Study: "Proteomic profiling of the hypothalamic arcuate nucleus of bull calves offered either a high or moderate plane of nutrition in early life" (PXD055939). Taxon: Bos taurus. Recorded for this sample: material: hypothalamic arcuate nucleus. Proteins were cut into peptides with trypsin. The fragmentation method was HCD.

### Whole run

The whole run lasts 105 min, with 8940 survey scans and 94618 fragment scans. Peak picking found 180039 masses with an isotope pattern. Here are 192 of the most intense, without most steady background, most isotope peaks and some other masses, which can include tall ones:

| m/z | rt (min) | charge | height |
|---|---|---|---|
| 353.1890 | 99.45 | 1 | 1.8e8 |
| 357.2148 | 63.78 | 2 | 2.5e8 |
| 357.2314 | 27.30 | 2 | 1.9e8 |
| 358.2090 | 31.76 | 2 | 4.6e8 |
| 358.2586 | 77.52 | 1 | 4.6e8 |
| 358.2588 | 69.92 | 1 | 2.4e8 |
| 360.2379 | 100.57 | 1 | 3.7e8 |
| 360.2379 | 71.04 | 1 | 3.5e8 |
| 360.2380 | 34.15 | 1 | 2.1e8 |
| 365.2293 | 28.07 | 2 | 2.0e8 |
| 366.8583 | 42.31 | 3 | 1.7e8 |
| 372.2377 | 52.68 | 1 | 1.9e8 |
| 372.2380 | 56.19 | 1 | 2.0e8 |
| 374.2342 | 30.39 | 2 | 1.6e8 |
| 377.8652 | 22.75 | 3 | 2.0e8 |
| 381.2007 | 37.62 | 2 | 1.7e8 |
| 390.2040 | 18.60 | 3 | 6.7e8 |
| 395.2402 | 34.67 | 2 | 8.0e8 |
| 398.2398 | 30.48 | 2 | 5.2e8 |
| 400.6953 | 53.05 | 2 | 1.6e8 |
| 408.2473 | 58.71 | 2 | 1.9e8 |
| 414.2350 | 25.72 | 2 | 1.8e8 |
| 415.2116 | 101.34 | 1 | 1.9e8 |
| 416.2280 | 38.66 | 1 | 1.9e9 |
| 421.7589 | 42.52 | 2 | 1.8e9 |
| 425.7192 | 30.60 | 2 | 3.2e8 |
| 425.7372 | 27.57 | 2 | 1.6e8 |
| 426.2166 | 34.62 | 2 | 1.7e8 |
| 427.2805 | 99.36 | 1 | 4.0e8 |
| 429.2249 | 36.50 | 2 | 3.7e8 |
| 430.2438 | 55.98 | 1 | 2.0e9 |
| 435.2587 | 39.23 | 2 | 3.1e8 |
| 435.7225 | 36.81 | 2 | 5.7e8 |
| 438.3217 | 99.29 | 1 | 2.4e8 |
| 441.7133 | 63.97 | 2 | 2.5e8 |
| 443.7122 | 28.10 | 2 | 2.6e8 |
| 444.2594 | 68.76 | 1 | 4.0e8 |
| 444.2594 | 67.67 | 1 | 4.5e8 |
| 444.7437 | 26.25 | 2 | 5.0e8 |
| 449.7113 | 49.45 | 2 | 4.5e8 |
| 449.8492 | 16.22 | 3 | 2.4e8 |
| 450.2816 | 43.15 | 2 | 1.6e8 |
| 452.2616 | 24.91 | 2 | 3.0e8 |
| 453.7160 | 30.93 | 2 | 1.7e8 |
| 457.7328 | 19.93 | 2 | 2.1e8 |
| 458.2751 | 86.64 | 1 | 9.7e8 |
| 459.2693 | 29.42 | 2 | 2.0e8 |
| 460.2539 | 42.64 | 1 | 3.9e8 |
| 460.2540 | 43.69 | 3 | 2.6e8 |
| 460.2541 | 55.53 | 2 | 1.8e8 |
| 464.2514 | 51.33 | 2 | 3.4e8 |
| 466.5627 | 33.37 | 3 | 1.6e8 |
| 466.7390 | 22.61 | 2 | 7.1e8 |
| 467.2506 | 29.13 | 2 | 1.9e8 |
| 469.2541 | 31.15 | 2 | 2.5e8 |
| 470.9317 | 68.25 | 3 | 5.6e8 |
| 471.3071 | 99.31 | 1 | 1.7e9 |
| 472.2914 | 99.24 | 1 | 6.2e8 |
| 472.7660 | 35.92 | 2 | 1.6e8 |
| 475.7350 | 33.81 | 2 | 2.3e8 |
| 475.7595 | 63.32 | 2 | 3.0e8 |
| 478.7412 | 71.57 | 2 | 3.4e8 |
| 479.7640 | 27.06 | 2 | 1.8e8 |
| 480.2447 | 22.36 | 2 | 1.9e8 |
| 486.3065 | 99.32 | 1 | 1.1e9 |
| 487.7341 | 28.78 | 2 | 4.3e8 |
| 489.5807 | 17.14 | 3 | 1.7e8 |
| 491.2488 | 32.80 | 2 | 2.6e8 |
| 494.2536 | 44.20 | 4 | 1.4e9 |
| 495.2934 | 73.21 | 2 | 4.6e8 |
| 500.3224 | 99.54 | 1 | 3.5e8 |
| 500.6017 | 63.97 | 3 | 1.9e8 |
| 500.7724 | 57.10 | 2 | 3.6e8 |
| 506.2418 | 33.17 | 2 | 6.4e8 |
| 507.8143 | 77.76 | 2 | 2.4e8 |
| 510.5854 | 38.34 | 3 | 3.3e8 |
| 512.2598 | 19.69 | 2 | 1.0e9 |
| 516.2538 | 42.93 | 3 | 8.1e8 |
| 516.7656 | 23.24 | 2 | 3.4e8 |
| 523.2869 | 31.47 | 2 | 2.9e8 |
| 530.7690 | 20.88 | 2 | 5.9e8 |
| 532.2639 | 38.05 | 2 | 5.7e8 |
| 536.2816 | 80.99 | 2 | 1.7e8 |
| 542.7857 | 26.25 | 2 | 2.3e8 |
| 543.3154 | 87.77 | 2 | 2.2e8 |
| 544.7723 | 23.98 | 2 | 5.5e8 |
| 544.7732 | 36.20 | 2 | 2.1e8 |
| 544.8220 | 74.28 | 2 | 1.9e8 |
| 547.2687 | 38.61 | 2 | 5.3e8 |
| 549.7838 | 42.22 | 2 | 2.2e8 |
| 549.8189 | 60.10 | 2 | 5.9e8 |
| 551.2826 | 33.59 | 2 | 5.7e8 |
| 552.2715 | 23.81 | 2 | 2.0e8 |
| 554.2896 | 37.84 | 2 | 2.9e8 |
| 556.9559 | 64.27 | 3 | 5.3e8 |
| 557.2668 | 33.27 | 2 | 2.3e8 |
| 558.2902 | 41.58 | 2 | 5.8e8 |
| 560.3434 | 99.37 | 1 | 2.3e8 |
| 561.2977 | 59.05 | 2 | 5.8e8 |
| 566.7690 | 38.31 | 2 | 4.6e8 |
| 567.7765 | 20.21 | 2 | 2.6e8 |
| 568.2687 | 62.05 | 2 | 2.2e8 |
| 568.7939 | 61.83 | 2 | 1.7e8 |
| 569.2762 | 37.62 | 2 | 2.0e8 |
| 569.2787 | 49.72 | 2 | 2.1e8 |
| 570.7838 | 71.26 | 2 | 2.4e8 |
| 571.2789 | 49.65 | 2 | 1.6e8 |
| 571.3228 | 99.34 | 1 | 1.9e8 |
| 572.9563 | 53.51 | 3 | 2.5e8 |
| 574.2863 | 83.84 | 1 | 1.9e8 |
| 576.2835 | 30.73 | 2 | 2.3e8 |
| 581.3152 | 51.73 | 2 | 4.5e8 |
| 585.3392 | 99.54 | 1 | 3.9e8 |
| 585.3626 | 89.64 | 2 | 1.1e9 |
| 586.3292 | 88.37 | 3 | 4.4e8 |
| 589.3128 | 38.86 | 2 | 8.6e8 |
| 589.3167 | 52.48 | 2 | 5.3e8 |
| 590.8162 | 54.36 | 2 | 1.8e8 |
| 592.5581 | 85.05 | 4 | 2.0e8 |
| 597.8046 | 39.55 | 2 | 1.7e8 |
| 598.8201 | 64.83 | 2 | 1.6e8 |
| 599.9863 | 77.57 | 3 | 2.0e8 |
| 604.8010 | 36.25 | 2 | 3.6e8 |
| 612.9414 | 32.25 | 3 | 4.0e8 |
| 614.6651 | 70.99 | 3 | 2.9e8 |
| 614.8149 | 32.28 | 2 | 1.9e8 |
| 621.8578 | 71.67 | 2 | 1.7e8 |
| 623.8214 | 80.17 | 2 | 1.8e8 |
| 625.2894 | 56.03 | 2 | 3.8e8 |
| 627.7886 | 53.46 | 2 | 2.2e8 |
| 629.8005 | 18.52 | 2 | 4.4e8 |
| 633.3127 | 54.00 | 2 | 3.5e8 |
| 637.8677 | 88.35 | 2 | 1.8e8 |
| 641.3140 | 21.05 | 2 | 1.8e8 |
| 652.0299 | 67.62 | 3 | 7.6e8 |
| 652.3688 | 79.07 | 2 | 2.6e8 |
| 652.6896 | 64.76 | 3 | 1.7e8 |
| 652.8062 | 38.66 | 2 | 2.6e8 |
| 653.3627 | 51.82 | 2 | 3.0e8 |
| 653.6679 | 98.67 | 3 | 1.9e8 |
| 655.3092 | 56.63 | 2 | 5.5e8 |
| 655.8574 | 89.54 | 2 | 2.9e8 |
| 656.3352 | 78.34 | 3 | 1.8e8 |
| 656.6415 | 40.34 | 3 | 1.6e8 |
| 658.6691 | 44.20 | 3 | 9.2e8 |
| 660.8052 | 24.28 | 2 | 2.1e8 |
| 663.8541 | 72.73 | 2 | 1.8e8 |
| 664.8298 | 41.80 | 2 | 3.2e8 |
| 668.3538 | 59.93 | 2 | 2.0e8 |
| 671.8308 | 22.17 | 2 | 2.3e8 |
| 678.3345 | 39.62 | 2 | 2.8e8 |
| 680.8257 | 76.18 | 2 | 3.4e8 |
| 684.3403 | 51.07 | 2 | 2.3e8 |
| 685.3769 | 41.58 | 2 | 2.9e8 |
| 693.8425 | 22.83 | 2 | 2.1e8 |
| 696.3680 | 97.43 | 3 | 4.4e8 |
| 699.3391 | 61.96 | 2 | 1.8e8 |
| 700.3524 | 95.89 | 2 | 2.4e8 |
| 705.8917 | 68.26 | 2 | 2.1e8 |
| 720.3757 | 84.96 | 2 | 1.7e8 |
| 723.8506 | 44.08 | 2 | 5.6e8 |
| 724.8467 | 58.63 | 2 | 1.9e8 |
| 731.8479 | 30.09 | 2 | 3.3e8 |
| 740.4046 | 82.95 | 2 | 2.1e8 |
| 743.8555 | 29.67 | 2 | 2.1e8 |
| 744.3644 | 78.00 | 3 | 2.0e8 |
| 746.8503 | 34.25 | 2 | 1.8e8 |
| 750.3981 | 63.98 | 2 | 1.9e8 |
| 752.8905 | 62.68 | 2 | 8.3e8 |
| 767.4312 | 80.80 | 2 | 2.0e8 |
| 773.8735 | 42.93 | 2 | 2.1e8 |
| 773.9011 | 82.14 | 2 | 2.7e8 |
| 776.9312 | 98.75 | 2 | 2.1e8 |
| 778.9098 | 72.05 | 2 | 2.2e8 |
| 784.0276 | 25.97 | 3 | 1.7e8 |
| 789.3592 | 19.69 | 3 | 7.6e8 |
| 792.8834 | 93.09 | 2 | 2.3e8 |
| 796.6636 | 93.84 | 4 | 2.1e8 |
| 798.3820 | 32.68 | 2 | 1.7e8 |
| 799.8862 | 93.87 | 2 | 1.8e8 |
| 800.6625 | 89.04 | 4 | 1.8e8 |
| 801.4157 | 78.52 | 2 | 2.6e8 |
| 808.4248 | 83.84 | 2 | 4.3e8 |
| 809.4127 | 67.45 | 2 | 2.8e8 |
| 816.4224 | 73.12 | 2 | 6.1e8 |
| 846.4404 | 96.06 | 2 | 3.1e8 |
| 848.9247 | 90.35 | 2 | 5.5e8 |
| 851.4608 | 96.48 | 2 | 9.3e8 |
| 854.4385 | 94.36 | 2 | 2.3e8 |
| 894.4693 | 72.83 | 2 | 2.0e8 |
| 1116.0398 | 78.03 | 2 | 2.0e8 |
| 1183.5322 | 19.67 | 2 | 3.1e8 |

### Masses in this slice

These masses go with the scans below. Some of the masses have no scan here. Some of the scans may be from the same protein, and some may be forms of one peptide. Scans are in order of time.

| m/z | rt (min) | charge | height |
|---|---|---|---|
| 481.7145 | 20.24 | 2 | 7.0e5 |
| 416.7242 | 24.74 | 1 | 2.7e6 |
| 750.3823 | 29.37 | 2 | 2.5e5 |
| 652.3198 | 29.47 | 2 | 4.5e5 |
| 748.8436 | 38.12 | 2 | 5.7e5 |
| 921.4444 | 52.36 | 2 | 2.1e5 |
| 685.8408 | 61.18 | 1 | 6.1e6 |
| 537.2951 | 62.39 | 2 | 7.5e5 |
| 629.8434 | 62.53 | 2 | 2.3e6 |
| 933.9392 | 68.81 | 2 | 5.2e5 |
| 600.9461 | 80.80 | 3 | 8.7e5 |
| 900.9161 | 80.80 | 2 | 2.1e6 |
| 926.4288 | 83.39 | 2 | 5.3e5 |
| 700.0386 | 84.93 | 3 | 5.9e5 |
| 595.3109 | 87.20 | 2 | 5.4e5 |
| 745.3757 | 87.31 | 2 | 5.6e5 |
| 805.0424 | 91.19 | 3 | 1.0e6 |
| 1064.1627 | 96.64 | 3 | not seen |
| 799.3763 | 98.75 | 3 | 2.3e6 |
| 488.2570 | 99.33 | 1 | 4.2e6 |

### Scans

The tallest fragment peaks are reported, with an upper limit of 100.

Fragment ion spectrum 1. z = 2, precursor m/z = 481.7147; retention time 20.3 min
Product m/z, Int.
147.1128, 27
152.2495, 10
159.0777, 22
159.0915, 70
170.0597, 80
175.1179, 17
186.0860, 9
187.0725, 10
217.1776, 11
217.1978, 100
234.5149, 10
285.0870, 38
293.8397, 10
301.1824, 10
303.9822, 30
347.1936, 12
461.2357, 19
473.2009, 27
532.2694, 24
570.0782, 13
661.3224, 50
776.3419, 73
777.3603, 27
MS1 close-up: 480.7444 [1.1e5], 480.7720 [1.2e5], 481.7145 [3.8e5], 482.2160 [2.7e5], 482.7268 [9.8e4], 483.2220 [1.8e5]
Annotation:
* 147.1128 = y1
* 347.1936 = y3
* 461.2357 = y4
* 532.2694 = y5
* 661.3224 = y6
* 776.3419 = y7
* 473.2009 = prec-17^2
* 186.0860 = int AN
* 159.0915 = imm W
Peptide call: WDEANAEK
Confidence: very strong, 99%
Competing matches: none close
From: Oxysterol-binding protein (OSBP, E1BPW1)

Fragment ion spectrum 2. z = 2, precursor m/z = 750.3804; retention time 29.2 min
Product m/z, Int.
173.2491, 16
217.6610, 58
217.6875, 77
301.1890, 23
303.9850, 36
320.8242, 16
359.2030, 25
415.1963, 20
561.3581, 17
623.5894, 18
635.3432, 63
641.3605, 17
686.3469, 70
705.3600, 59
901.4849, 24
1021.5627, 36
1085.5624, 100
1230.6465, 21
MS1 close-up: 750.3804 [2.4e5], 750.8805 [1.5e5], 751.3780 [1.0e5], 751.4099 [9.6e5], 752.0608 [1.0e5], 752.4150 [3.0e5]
Annotation:
* 705.3600 = y6
* 901.4849 = y8
* 1085.5624 = y10
* 415.1963 = b5
* 641.3605 = y6-64
* 1021.5627 = y10-64
Peptide call: AAQGSPSPVPSM[+15.9949]VQK
Confidence: weak, 60%
Competing matches: none close
From: Nuclear pore complex protein Nup214 (NUP214, F1MH31), if the peptide is right

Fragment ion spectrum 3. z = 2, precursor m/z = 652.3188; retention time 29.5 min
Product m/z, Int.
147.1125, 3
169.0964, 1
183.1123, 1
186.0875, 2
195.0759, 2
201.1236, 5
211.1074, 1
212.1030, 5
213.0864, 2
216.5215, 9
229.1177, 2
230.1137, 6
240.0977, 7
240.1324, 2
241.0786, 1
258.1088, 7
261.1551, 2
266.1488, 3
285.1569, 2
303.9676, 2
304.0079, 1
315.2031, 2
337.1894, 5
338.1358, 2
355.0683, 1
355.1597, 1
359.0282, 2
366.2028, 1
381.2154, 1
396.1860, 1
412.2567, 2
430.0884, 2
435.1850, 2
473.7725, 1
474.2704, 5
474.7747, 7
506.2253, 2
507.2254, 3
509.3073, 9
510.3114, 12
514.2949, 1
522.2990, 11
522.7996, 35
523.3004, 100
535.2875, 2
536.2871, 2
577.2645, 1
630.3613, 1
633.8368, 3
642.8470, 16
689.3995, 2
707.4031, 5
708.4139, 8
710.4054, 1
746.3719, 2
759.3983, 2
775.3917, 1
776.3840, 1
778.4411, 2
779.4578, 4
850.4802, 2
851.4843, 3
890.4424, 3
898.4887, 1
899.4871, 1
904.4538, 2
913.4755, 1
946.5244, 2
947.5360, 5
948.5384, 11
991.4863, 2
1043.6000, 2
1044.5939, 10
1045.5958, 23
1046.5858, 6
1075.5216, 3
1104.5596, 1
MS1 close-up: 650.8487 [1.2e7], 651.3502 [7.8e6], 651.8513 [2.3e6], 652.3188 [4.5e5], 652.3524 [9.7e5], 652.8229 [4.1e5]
Annotation:
* 147.1125 = y1
* 261.1551 = y2
* 630.3613 = y5
* 759.3983 = y6
* 890.4424 = y7
* 1075.5216 = y9
* 229.1177 = b2
* 211.1074 = b2-18
* 396.1860 = b4-18
* 201.1236 = a2
Peptide call: EVGQMEQQINK
Confidence: strong, 90%
Competing matches: none close
From: Reticulon (RTN3, A0AAA9SSQ7)
Probably co-isolated: QEPPAAPTPPPAK, charge 2, m/z 650.85; its peaks: b2 258.1088, y3 315.2031, b3 355.1597, y4 412.2567, y5 509.3073, y7 707.4031, y8 778.4411

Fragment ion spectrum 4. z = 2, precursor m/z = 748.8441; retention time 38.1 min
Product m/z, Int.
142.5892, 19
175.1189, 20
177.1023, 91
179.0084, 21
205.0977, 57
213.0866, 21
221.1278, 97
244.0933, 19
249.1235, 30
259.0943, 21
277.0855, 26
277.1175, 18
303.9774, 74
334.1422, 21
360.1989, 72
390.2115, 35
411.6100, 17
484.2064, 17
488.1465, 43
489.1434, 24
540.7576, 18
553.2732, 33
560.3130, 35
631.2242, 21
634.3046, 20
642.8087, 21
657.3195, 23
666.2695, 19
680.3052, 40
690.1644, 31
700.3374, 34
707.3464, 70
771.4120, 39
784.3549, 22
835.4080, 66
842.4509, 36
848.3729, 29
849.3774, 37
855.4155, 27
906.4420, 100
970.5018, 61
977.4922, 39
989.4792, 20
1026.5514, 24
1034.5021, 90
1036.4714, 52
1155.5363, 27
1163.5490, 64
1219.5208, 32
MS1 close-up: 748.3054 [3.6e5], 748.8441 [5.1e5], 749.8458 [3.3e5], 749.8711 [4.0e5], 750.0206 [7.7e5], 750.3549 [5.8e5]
Annotation:
* 175.1189 = y1
* 360.1989 = y3
* 560.3130 = y5
* 707.3464 = y6
* 835.4080 = y7
* 906.4420 = y8
* 977.4922 = y9
* 1034.5021 = y10
* 1163.5490 = y11
* 205.0977 = b2
* 334.1422 = b3
* 771.4120 = y7-64
* 842.4509 = y8-64
* 970.5018 = y10-64
* 177.1023 = a2
Peptide call: GFEEGAAQM[+15.9949]SLGQR
Confidence: very strong, 99%
Competing matches: none close
From: Peptidyl-prolyl cis-trans isomerase FKBP1B (FKBP1B, P68107)

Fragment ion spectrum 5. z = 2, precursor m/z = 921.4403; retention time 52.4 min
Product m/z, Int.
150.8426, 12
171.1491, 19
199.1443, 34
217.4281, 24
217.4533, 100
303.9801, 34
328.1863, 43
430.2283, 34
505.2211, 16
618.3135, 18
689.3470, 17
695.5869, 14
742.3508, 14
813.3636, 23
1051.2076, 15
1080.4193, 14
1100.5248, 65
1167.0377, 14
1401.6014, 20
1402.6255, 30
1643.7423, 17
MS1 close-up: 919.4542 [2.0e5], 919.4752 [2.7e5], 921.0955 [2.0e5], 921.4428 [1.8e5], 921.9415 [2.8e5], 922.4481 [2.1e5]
Annotation:
* 505.2211 = y4
* 618.3135 = y5
* 689.3470 = y6
* 1100.5248 = y10
* 1401.6014 = y13
* 1643.7423 = y15
* 199.1443 = b2
* 328.1863 = b3
* 813.3636 = y15-18^2
* 171.1491 = a2
Peptide call: VVELGDEPQADAIDDQK
Confidence: strong, 90%
Competing matches: none close
From: Chromosome alignment-maintaining phosphoprotein 1 (CHAMP1, A0AAA9T9D3)

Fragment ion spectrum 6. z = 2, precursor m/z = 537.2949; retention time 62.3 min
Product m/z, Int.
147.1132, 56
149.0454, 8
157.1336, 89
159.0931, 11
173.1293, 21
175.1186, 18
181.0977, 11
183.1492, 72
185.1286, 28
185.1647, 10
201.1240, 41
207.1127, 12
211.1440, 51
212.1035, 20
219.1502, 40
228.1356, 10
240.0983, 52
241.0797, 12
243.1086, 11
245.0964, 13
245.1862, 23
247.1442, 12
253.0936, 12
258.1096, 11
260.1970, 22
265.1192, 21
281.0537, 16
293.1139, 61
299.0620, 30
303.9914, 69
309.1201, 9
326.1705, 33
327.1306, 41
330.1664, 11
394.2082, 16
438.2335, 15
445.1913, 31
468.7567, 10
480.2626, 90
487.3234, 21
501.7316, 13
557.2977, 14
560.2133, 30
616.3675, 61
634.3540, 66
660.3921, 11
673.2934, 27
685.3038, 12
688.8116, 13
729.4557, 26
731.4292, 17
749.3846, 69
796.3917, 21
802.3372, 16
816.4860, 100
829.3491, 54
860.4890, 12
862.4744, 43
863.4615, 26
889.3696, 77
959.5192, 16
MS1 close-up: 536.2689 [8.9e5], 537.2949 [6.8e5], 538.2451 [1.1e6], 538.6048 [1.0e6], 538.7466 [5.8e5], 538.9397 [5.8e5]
Annotation:
* 147.1132 = y1
* 260.1970 = y2
* 487.3234 = y4
* 616.3675 = y5
* 729.4557 = y6
* 816.4860 = y7
* 258.1096 = b2
* 240.0983 = b2-18
* 241.0797 = b2-17
* 327.1306 = b3-18
* 796.3917 = b7-18
* 330.1664 = int SLE
Peptide call: EQSLENLIK
Confidence: very strong, 99%
Competing matches: none close
From: Diphthine methyl ester synthase (DPH5, Q5E982)

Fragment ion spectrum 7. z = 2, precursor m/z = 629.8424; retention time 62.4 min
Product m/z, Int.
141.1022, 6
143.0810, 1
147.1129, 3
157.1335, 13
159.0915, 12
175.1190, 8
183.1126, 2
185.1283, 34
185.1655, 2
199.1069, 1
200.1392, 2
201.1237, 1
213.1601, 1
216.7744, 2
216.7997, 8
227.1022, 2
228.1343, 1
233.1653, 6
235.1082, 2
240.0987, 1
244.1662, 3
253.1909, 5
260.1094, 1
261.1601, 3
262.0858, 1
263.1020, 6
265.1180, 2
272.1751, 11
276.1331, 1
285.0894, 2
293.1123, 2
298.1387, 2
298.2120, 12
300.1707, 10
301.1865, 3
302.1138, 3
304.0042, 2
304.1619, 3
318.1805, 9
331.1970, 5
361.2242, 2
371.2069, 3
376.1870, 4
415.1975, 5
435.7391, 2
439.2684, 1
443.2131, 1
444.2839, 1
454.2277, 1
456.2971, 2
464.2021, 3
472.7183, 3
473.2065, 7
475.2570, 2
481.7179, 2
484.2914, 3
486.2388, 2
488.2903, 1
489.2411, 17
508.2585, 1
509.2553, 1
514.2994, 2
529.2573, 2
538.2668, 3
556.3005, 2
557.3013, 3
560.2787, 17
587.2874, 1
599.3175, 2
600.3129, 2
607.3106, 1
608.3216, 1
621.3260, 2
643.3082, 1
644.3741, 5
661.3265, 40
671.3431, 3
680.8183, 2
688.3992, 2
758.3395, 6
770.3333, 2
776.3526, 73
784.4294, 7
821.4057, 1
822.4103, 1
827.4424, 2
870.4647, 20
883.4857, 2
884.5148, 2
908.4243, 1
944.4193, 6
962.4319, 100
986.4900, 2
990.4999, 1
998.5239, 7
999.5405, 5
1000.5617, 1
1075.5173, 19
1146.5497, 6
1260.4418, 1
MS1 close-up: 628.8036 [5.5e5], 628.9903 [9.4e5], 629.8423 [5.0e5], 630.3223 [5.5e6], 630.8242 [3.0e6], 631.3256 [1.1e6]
Annotation:
* 147.1129 = y1
* 371.2069 = y3
* 600.3129 = y5
* 671.3431 = y6
* 784.4294 = y7
* 883.4857 = y8
* 263.1020 = b2
* 376.1870 = b3
* 475.2570 = b4
* 870.4647 = b8-18
* 235.1082 = a2
* 621.3260 = prec-17^2
Peptide call: DFLVLAQTHSK
Confidence: moderate, 80%
Competing matches: none close
From: Oxysterol-binding protein (OSBP, E1BPW1), if the peptide is right
Probably co-isolated: LAIWDTAGQER, charge 2, m/z 630.32; its peaks: y1 175.1190, b2 185.1283, b3 298.2120, y2 304.1619, b4 484.2914, y4 489.2411, y5 560.2787, b5 599.3175, y6 661.3265, y7 776.3526, y8 962.4319, y9 1075.5173, y10 1146.5497

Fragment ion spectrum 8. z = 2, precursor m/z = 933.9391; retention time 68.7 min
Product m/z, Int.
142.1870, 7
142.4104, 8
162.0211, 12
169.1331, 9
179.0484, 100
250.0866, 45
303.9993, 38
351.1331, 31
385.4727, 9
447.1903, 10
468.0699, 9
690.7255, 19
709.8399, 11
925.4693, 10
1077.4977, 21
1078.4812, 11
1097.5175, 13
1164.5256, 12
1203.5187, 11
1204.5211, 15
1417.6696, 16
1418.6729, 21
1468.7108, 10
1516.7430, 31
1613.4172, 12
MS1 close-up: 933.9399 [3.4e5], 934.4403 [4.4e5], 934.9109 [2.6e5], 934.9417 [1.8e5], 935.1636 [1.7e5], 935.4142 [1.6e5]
Annotation:
* 179.0484 = y1
* 250.0866 = y2
* 351.1331 = y3
* 1077.4977 = b10
* 1164.5256 = b11
* 1417.6696 = b14
* 1516.7430 = b15
* 447.1903 = b4-18
* 1418.6729 = b14 13C
Peptide call: ESTFGYVHGVSGPVVTAC[+57.0215]
Confidence: strong, 90%
Competing matches: none close
From: V-type proton ATPase catalytic subunit A (ATP6V1A, P31404)

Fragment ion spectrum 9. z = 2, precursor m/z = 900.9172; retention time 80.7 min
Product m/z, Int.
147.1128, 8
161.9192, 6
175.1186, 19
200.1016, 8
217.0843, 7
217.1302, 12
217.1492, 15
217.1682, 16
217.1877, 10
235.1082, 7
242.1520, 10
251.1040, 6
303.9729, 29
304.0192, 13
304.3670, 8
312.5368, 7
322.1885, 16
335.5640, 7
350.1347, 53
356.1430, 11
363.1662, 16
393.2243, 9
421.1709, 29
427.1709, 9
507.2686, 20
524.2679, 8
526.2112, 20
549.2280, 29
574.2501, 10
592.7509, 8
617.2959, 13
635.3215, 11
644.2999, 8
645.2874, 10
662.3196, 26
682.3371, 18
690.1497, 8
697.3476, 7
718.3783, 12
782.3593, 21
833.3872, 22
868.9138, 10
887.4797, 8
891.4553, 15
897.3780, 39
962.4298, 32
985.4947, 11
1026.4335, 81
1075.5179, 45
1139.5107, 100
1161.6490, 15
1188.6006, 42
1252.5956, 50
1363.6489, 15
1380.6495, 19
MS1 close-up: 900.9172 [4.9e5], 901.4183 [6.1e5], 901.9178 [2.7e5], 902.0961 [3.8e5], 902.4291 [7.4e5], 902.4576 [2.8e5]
Annotation:
* 175.1186 = y1
* 322.1885 = y2
* 393.2243 = y3
* 507.2686 = y4
* 635.3215 = y5
* 782.3593 = y6
* 897.3780 = y7
* 1026.4335 = y8
* 1139.5107 = y9
* 1252.5956 = y10
* 1380.6495 = y11
* 350.1347 = b3
* 421.1709 = b4
* 549.2280 = b5
* 662.3196 = b6
* 833.3872 = y7-64
* 962.4298 = y8-64
* 1075.5179 = y9-64
* 1188.6006 = y10-64
* 644.2999 = b6-18
* 645.2874 = b6-17
* 868.9138 = prec-64^2
* 200.1016 = int AQ
* 235.1082 = int YA
* 363.1662 = int YAQ
Peptide call: ADYAQLLEDM[+15.9949]QNAFR
Confidence: very strong, 99%
Competing matches: none close
From: V-type proton ATPase catalytic subunit A (ATP6V1A, P31404)

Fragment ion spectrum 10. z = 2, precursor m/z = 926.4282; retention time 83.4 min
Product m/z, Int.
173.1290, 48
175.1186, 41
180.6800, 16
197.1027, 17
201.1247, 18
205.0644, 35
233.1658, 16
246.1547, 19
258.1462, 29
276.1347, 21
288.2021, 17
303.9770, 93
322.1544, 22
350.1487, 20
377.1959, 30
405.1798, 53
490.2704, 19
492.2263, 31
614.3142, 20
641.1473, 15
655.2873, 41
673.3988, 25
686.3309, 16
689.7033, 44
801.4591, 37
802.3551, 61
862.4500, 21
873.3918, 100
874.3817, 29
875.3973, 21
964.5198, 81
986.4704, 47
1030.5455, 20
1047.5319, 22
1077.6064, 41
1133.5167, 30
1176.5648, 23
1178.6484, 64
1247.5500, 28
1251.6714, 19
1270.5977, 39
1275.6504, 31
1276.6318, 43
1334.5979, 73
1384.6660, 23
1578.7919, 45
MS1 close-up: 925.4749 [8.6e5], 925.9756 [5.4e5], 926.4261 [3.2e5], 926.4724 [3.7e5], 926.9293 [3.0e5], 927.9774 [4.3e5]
Annotation:
* 175.1186 = y1
* 246.1547 = y2
* 377.1959 = y3
* 492.2263 = y4
* 655.2873 = y5
* 802.3551 = y6
* 873.3918 = y7
* 986.4704 = y8
* 1133.5167 = y9
* 1247.5500 = y10
* 1334.5979 = y11
* 201.1247 = b2
* 258.1462 = b3
* 405.1798 = b4
* 173.1290 = a2
* 205.0644 = int GM[+15.9949]
Peptide call: TVGM[+15.9949]LSNM[+15.9949]IAFYDMAR
Confidence: very strong, 99%
Competing matches: none close
From: V-type proton ATPase catalytic subunit A (ATP6V1A, P31404)

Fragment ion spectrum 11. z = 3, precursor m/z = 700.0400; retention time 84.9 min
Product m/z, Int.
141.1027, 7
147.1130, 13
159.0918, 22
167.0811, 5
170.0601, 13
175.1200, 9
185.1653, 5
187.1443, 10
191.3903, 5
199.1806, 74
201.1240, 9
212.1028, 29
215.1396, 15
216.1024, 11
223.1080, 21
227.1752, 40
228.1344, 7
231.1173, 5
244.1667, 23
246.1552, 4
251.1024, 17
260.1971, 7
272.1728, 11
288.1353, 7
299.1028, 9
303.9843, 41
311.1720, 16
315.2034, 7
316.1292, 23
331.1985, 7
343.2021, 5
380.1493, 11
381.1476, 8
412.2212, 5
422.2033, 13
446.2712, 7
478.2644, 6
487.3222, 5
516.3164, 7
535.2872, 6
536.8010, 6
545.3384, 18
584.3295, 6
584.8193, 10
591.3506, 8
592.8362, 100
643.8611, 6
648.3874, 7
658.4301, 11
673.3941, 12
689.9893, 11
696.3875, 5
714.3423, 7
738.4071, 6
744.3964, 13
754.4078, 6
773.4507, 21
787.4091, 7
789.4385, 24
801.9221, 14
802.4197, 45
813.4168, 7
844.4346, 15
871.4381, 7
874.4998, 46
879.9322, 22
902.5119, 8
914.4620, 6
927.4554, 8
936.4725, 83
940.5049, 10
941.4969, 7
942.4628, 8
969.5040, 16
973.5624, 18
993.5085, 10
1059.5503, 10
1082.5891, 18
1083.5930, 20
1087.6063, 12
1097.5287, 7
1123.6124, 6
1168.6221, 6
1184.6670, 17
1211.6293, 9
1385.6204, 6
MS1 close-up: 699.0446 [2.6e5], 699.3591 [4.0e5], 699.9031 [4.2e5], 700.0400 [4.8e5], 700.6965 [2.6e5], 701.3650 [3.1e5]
Annotation:
* 147.1130 = y1
* 260.1971 = y2
* 187.1443 = y3^2
* 487.3222 = y4
* 244.1667 = y4^2
* 673.3941 = y6
* 802.4197 = y7
* 1059.5503 = y9
* 879.9322 = y15^2
* 936.4725 = y16^2
* 227.1752 = b2
* 940.5049 = b8
* 1168.6221 = b10
* 584.8193 = b10^2
* 584.3295 = y5-18
* 927.4554 = y16-18^2
* 199.1806 = a2
Peptide call: LILADREEVEQEADNILK
Confidence: very strong, 99%
Competing matches: none close
From: Diphthine methyl ester synthase (DPH5, Q5E982)
Probably co-isolated: LTPNVTDIVSIAR, charge 2, m/z 699.90; its peaks: y1 175.1200, b2 215.1396, y2 246.1552, y4 446.2712, y5 545.3384, y6 658.4301, y7 773.4507, y8 874.4998, y9 973.5624, y10 1087.6063, y11 1184.6670

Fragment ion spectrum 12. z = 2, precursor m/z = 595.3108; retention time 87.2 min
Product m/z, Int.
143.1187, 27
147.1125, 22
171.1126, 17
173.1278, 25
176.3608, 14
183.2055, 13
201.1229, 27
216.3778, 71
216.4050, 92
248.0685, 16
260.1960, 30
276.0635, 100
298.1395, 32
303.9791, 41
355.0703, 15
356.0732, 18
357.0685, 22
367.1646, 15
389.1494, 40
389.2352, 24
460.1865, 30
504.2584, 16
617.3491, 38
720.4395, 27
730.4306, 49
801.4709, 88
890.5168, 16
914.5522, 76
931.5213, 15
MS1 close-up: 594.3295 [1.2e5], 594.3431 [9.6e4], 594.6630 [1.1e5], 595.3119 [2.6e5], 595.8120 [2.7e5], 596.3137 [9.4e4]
Annotation:
* 147.1125 = y1
* 260.1960 = y2
* 389.2352 = y3
* 504.2584 = y4
* 617.3491 = y5
* 730.4306 = y6
* 801.4709 = y7
* 914.5522 = y8
* 276.0635 = b2
* 389.1494 = b3
* 460.1865 = b4
* 248.0685 = a2
Peptide call: DC[+57.0215]LALLDEIK
Confidence: very strong, 99%
Competing matches: none close
From: Reticulon (RTN3, A0AAA9SSQ7)

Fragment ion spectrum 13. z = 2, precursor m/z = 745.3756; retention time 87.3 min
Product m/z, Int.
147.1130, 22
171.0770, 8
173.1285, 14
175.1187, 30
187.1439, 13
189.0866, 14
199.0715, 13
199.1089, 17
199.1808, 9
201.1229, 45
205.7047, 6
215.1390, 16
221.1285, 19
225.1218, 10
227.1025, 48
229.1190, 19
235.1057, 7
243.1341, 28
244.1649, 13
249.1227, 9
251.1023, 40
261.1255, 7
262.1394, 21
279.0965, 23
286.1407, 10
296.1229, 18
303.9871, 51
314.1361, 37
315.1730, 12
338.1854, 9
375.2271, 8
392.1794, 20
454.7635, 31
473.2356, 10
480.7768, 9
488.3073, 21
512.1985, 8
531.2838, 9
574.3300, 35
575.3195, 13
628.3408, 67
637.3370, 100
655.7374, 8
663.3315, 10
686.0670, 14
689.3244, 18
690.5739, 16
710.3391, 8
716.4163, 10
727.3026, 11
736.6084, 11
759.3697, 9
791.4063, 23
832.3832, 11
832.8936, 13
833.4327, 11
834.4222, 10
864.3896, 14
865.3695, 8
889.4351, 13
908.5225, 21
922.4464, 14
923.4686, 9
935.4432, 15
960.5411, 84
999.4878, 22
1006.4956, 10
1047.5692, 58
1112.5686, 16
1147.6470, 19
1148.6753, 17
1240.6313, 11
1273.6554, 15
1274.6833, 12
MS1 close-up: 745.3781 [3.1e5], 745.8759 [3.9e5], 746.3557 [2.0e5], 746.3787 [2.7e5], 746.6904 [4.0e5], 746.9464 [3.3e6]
Annotation:
* 147.1130 = y1
* 262.1394 = y2
* 375.2271 = y3
* 488.3073 = y4
* 716.4163 = y6
* 960.5411 = y8
* 480.7768 = y8^2
* 1047.5692 = y9
* 1273.6554 = y11
* 637.3370 = y11^2
* 314.1361 = b3
* 628.3408 = y11-18^2
* 199.0715 = b2-18
* 296.1229 = b3-18
* 512.1985 = b5-18
* 189.0866 = a2
* 286.1407 = a3
* 473.2356 = int PFEV
Peptide call: ESPESPFEVIIDK
Confidence: very strong, 99%
Competing matches: none close
From: Reticulon (RTN3, A0AAA9SSQ7)

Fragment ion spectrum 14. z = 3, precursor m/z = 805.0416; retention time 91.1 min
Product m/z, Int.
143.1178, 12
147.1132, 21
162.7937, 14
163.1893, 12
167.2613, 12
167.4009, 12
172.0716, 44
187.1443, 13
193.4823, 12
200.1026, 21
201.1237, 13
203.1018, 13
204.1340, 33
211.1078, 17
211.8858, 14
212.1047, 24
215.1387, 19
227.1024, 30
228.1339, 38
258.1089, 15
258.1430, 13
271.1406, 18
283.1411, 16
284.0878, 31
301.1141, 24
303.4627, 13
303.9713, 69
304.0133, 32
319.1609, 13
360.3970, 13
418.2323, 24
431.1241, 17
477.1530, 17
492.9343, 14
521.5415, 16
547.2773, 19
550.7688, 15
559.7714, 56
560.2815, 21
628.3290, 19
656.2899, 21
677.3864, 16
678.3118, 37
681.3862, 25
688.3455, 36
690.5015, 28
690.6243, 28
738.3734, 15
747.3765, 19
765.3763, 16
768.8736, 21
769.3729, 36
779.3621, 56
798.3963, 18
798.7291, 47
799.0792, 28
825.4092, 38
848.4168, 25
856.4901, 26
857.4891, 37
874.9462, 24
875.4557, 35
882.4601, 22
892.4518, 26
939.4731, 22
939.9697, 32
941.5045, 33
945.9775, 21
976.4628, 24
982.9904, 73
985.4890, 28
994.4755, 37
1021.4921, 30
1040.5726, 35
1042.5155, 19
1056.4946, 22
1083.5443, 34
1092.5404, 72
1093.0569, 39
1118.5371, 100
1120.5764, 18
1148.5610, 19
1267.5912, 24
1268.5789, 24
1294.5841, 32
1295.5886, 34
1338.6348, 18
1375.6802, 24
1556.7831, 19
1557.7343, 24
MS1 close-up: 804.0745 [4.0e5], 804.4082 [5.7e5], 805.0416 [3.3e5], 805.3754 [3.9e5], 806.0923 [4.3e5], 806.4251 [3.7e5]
Annotation:
* 147.1132 = y1
* 204.1340 = y2
* 319.1609 = y3
* 418.2323 = y4
* 547.2773 = y5
* 678.3118 = y6
* 779.3621 = y7
* 892.4518 = y8
* 1021.4921 = y9
* 1118.5371 = y10
* 559.7714 = y10^2
* 768.8736 = y13^2
* 825.4092 = y14^2
* 874.9462 = y15^2
* 939.4731 = y16^2
* 982.9904 = y17^2
* 1056.4946 = y18^2
* 172.0716 = b2
* 301.1141 = b3
* 1294.5841 = b11
* 550.7688 = y10-18^2
* 284.0878 = b3-17
* 431.1241 = b4-17
* 769.3729 = y13^2 13C
* 875.4557 = y15^2 13C
* 939.9697 = y16^2 13C
* 1295.5886 = b11 13C
Peptide call: GNEM[+15.9949]SEVLRDFPELTMEVDGK as its M+1 isotope
Confidence: very strong, 99%
Competing matches: none close
From: V-type proton ATPase catalytic subunit A (ATP6V1A, P31404)

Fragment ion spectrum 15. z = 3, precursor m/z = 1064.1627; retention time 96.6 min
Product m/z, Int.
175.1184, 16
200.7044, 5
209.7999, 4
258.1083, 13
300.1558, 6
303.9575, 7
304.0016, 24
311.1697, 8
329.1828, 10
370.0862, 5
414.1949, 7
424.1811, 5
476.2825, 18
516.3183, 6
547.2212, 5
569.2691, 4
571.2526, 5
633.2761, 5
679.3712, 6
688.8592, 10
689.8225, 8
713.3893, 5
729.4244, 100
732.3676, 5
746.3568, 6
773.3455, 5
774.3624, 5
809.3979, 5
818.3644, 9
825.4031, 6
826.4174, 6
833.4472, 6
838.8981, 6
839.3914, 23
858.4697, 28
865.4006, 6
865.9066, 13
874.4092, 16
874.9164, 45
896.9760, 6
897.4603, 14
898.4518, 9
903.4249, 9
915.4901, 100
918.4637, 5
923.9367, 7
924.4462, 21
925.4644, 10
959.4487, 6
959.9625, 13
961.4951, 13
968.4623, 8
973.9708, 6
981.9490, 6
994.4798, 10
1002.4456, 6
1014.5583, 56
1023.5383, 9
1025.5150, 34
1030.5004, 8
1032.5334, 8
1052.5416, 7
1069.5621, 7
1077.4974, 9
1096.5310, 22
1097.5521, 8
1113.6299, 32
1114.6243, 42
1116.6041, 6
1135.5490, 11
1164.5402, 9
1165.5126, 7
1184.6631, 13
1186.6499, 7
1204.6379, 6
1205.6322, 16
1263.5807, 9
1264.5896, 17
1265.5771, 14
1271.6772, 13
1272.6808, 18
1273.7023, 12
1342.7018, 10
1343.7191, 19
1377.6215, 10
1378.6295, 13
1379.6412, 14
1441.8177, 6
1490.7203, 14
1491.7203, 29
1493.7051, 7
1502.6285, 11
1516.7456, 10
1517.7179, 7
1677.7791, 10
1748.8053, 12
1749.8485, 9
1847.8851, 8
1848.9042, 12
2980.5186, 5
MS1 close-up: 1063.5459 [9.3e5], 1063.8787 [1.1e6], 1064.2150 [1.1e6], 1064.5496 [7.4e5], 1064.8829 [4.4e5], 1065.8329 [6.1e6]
Compared with scan 8, the neutral mass is about 1323.60 Da heavier. The peaks in common include that scan's b10, b11 and b15. Shifted by that mass: scan 8's y1 to 1502.6285 (y13 here).
Annotation:
* 175.1184 = y1
* 516.3183 = y4
* 679.3712 = y5
* 826.4174 = y6
* 897.4603 = y7
* 1025.5150 = y9
* 1096.5310 = y10
* 1502.6285 = y13
* 1135.5490 = y22^2
* 1077.4974 = b10
* 1164.5402 = b11
* 1516.7456 = b15
* 809.3979 = b16^2
* 833.4472 = y7-64
Peptide call: ESTFGYVHGVSGPVVTAC[+57.0215]DMAGAAM[+15.9949]YELVR
Confidence: strong, 90%
Competing matches: none close
From: V-type proton ATPase catalytic subunit A (ATP6V1A, P31404)
Probably co-isolated: ILTVEDHYYEGGIGEAVASAVVGEPGVTVTR, charge 3, m/z 1063.55; its peaks: y4 476.2825, y7 729.4244, y8 858.4697, y9 915.4901, y10 1014.5583, y11 1113.6299, y12 1184.6631, b13 1490.7203

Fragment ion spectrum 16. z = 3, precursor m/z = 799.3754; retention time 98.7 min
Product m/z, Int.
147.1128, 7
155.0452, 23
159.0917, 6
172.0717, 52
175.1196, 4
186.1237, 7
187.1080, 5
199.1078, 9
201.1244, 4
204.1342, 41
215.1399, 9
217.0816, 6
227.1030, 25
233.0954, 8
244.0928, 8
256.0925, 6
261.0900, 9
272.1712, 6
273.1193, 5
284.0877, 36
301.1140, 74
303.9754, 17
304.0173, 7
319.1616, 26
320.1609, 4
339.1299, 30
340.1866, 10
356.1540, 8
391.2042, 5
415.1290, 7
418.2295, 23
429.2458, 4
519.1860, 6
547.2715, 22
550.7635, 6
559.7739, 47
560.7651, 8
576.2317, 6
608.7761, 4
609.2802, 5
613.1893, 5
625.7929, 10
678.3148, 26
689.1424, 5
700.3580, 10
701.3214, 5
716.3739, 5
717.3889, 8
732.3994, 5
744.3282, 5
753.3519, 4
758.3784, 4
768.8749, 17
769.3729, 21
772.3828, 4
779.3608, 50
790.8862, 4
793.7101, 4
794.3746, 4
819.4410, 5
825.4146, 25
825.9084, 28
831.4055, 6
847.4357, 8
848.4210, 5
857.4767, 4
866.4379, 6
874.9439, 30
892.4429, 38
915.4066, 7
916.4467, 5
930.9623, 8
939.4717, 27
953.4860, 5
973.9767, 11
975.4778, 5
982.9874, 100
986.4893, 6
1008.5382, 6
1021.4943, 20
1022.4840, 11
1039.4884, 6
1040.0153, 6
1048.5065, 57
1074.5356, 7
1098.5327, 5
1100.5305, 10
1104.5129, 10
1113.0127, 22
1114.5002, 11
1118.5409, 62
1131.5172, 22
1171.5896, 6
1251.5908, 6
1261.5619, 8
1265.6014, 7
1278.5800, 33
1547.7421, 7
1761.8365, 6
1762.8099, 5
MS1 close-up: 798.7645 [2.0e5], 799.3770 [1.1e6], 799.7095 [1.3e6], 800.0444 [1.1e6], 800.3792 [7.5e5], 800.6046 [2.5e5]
Annotation:
* 147.1128 = y1
* 204.1342 = y2
* 319.1616 = y3
* 418.2295 = y4
* 547.2715 = y5
* 678.3148 = y6
* 779.3608 = y7
* 892.4429 = y8
* 1021.4943 = y9
* 1118.5409 = y10
* 559.7739 = y10^2
* 1265.6014 = y11
* 768.8749 = y13^2
* 825.4146 = y14^2
* 874.9439 = y15^2
* 939.4717 = y16^2
* 982.9874 = y17^2
* 1048.5065 = y18^2
* 172.0717 = b2
* 301.1140 = b3
* 519.1860 = b5
* 1131.5172 = b10
* 1278.5800 = b11
* 1039.4884 = b18^2
* 186.1237 = y2-18
* 187.1080 = y2-17
* 1100.5305 = y10-18
* 550.7635 = y10-18^2
* 866.4379 = y15-17^2
* 930.9623 = y16-17^2
* 973.9767 = y17-18^2
* 1104.5129 = y19-17^2
* 155.0452 = b2-17
* 284.0877 = b3-17
* 415.1290 = b4-17
* 1261.5619 = b11-17
* 744.3282 = b13-17^2
* 273.1193 = a3
* 199.1078 = int PE-28
* 215.1399 = int LT
* 217.0816 = int SE
* 227.1030 = int PE
* 233.0954 = int TM
* 244.0928 = int NE
* 261.0900 = int EM
* 340.1866 = int PEL
* 701.3214 = int PELTME
* 769.3729 = y13^2 13C
Peptide call: GNEMSEVLRDFPELTMEVDGK
Confidence: very strong, 99%
Competing matches: none close
From: V-type proton ATPase catalytic subunit A (ATP6V1A, P31404)

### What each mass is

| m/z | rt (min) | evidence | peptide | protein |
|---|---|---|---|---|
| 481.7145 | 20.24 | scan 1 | WDEANAEK | OSBP |
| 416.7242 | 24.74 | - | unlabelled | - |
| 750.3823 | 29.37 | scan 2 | AAQGSPSPVPSM[+15.9949]VQK (uncertain) | NUP214, if the peptide is right |
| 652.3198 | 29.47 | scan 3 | EVGQMEQQINK | RTN3 |
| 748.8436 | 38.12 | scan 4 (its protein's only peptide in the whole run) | GFEEGAAQM[+15.9949]SLGQR | FKBP1B (rests on one peptide) |
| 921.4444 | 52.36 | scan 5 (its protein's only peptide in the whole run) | VVELGDEPQADAIDDQK | CHAMP1 (rests on one peptide) |
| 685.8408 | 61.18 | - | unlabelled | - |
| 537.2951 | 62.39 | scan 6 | EQSLENLIK | DPH5 |
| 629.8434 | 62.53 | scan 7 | DFLVLAQTHSK (uncertain) | OSBP, if the peptide is right |
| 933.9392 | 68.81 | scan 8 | ESTFGYVHGVSGPVVTAC[+57.0215] | ATP6V1A |
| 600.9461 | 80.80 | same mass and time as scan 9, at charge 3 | ADYAQLLEDM[+15.9949]QNAFR | ATP6V1A |
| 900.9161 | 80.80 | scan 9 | ADYAQLLEDM[+15.9949]QNAFR | ATP6V1A |
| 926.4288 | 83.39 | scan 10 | TVGM[+15.9949]LSNM[+15.9949]IAFYDMAR | ATP6V1A |
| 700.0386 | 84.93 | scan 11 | LILADREEVEQEADNILK | DPH5 |
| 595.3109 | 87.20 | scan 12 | DC[+57.0215]LALLDEIK | RTN3 |
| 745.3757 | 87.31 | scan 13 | ESPESPFEVIIDK | RTN3 |
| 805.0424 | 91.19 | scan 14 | GNEM[+15.9949]SEVLRDFPELTMEVDGK as its M+1 isotope | ATP6V1A |
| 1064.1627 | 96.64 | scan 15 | ESTFGYVHGVSGPVVTAC[+57.0215]DMAGAAM[+15.9949]YELVR | ATP6V1A |
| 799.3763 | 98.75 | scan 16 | GNEMSEVLRDFPELTMEVDGK | ATP6V1A |
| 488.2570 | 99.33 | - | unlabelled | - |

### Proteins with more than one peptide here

- Scans 3, 12 and 13: 3 peptides of Reticulon (RTN3, A0AAA9SSQ7). These scans cover residues 121-130, 173-183 and 245-257 of its 1028 residues.
- Scans 6 and 11: 2 peptides of Diphthine methyl ester synthase (DPH5, Q5E982). These scans cover residues 53-70 and 169-177 of its 285 residues.
- Scans 8, 9, 10, 14, 15 and 16: 5 peptides of V-type proton ATPase catalytic subunit A (ATP6V1A, P31404). These scans cover residues 15-44, 281-301, 537-552 and 599-613 of its 617 residues.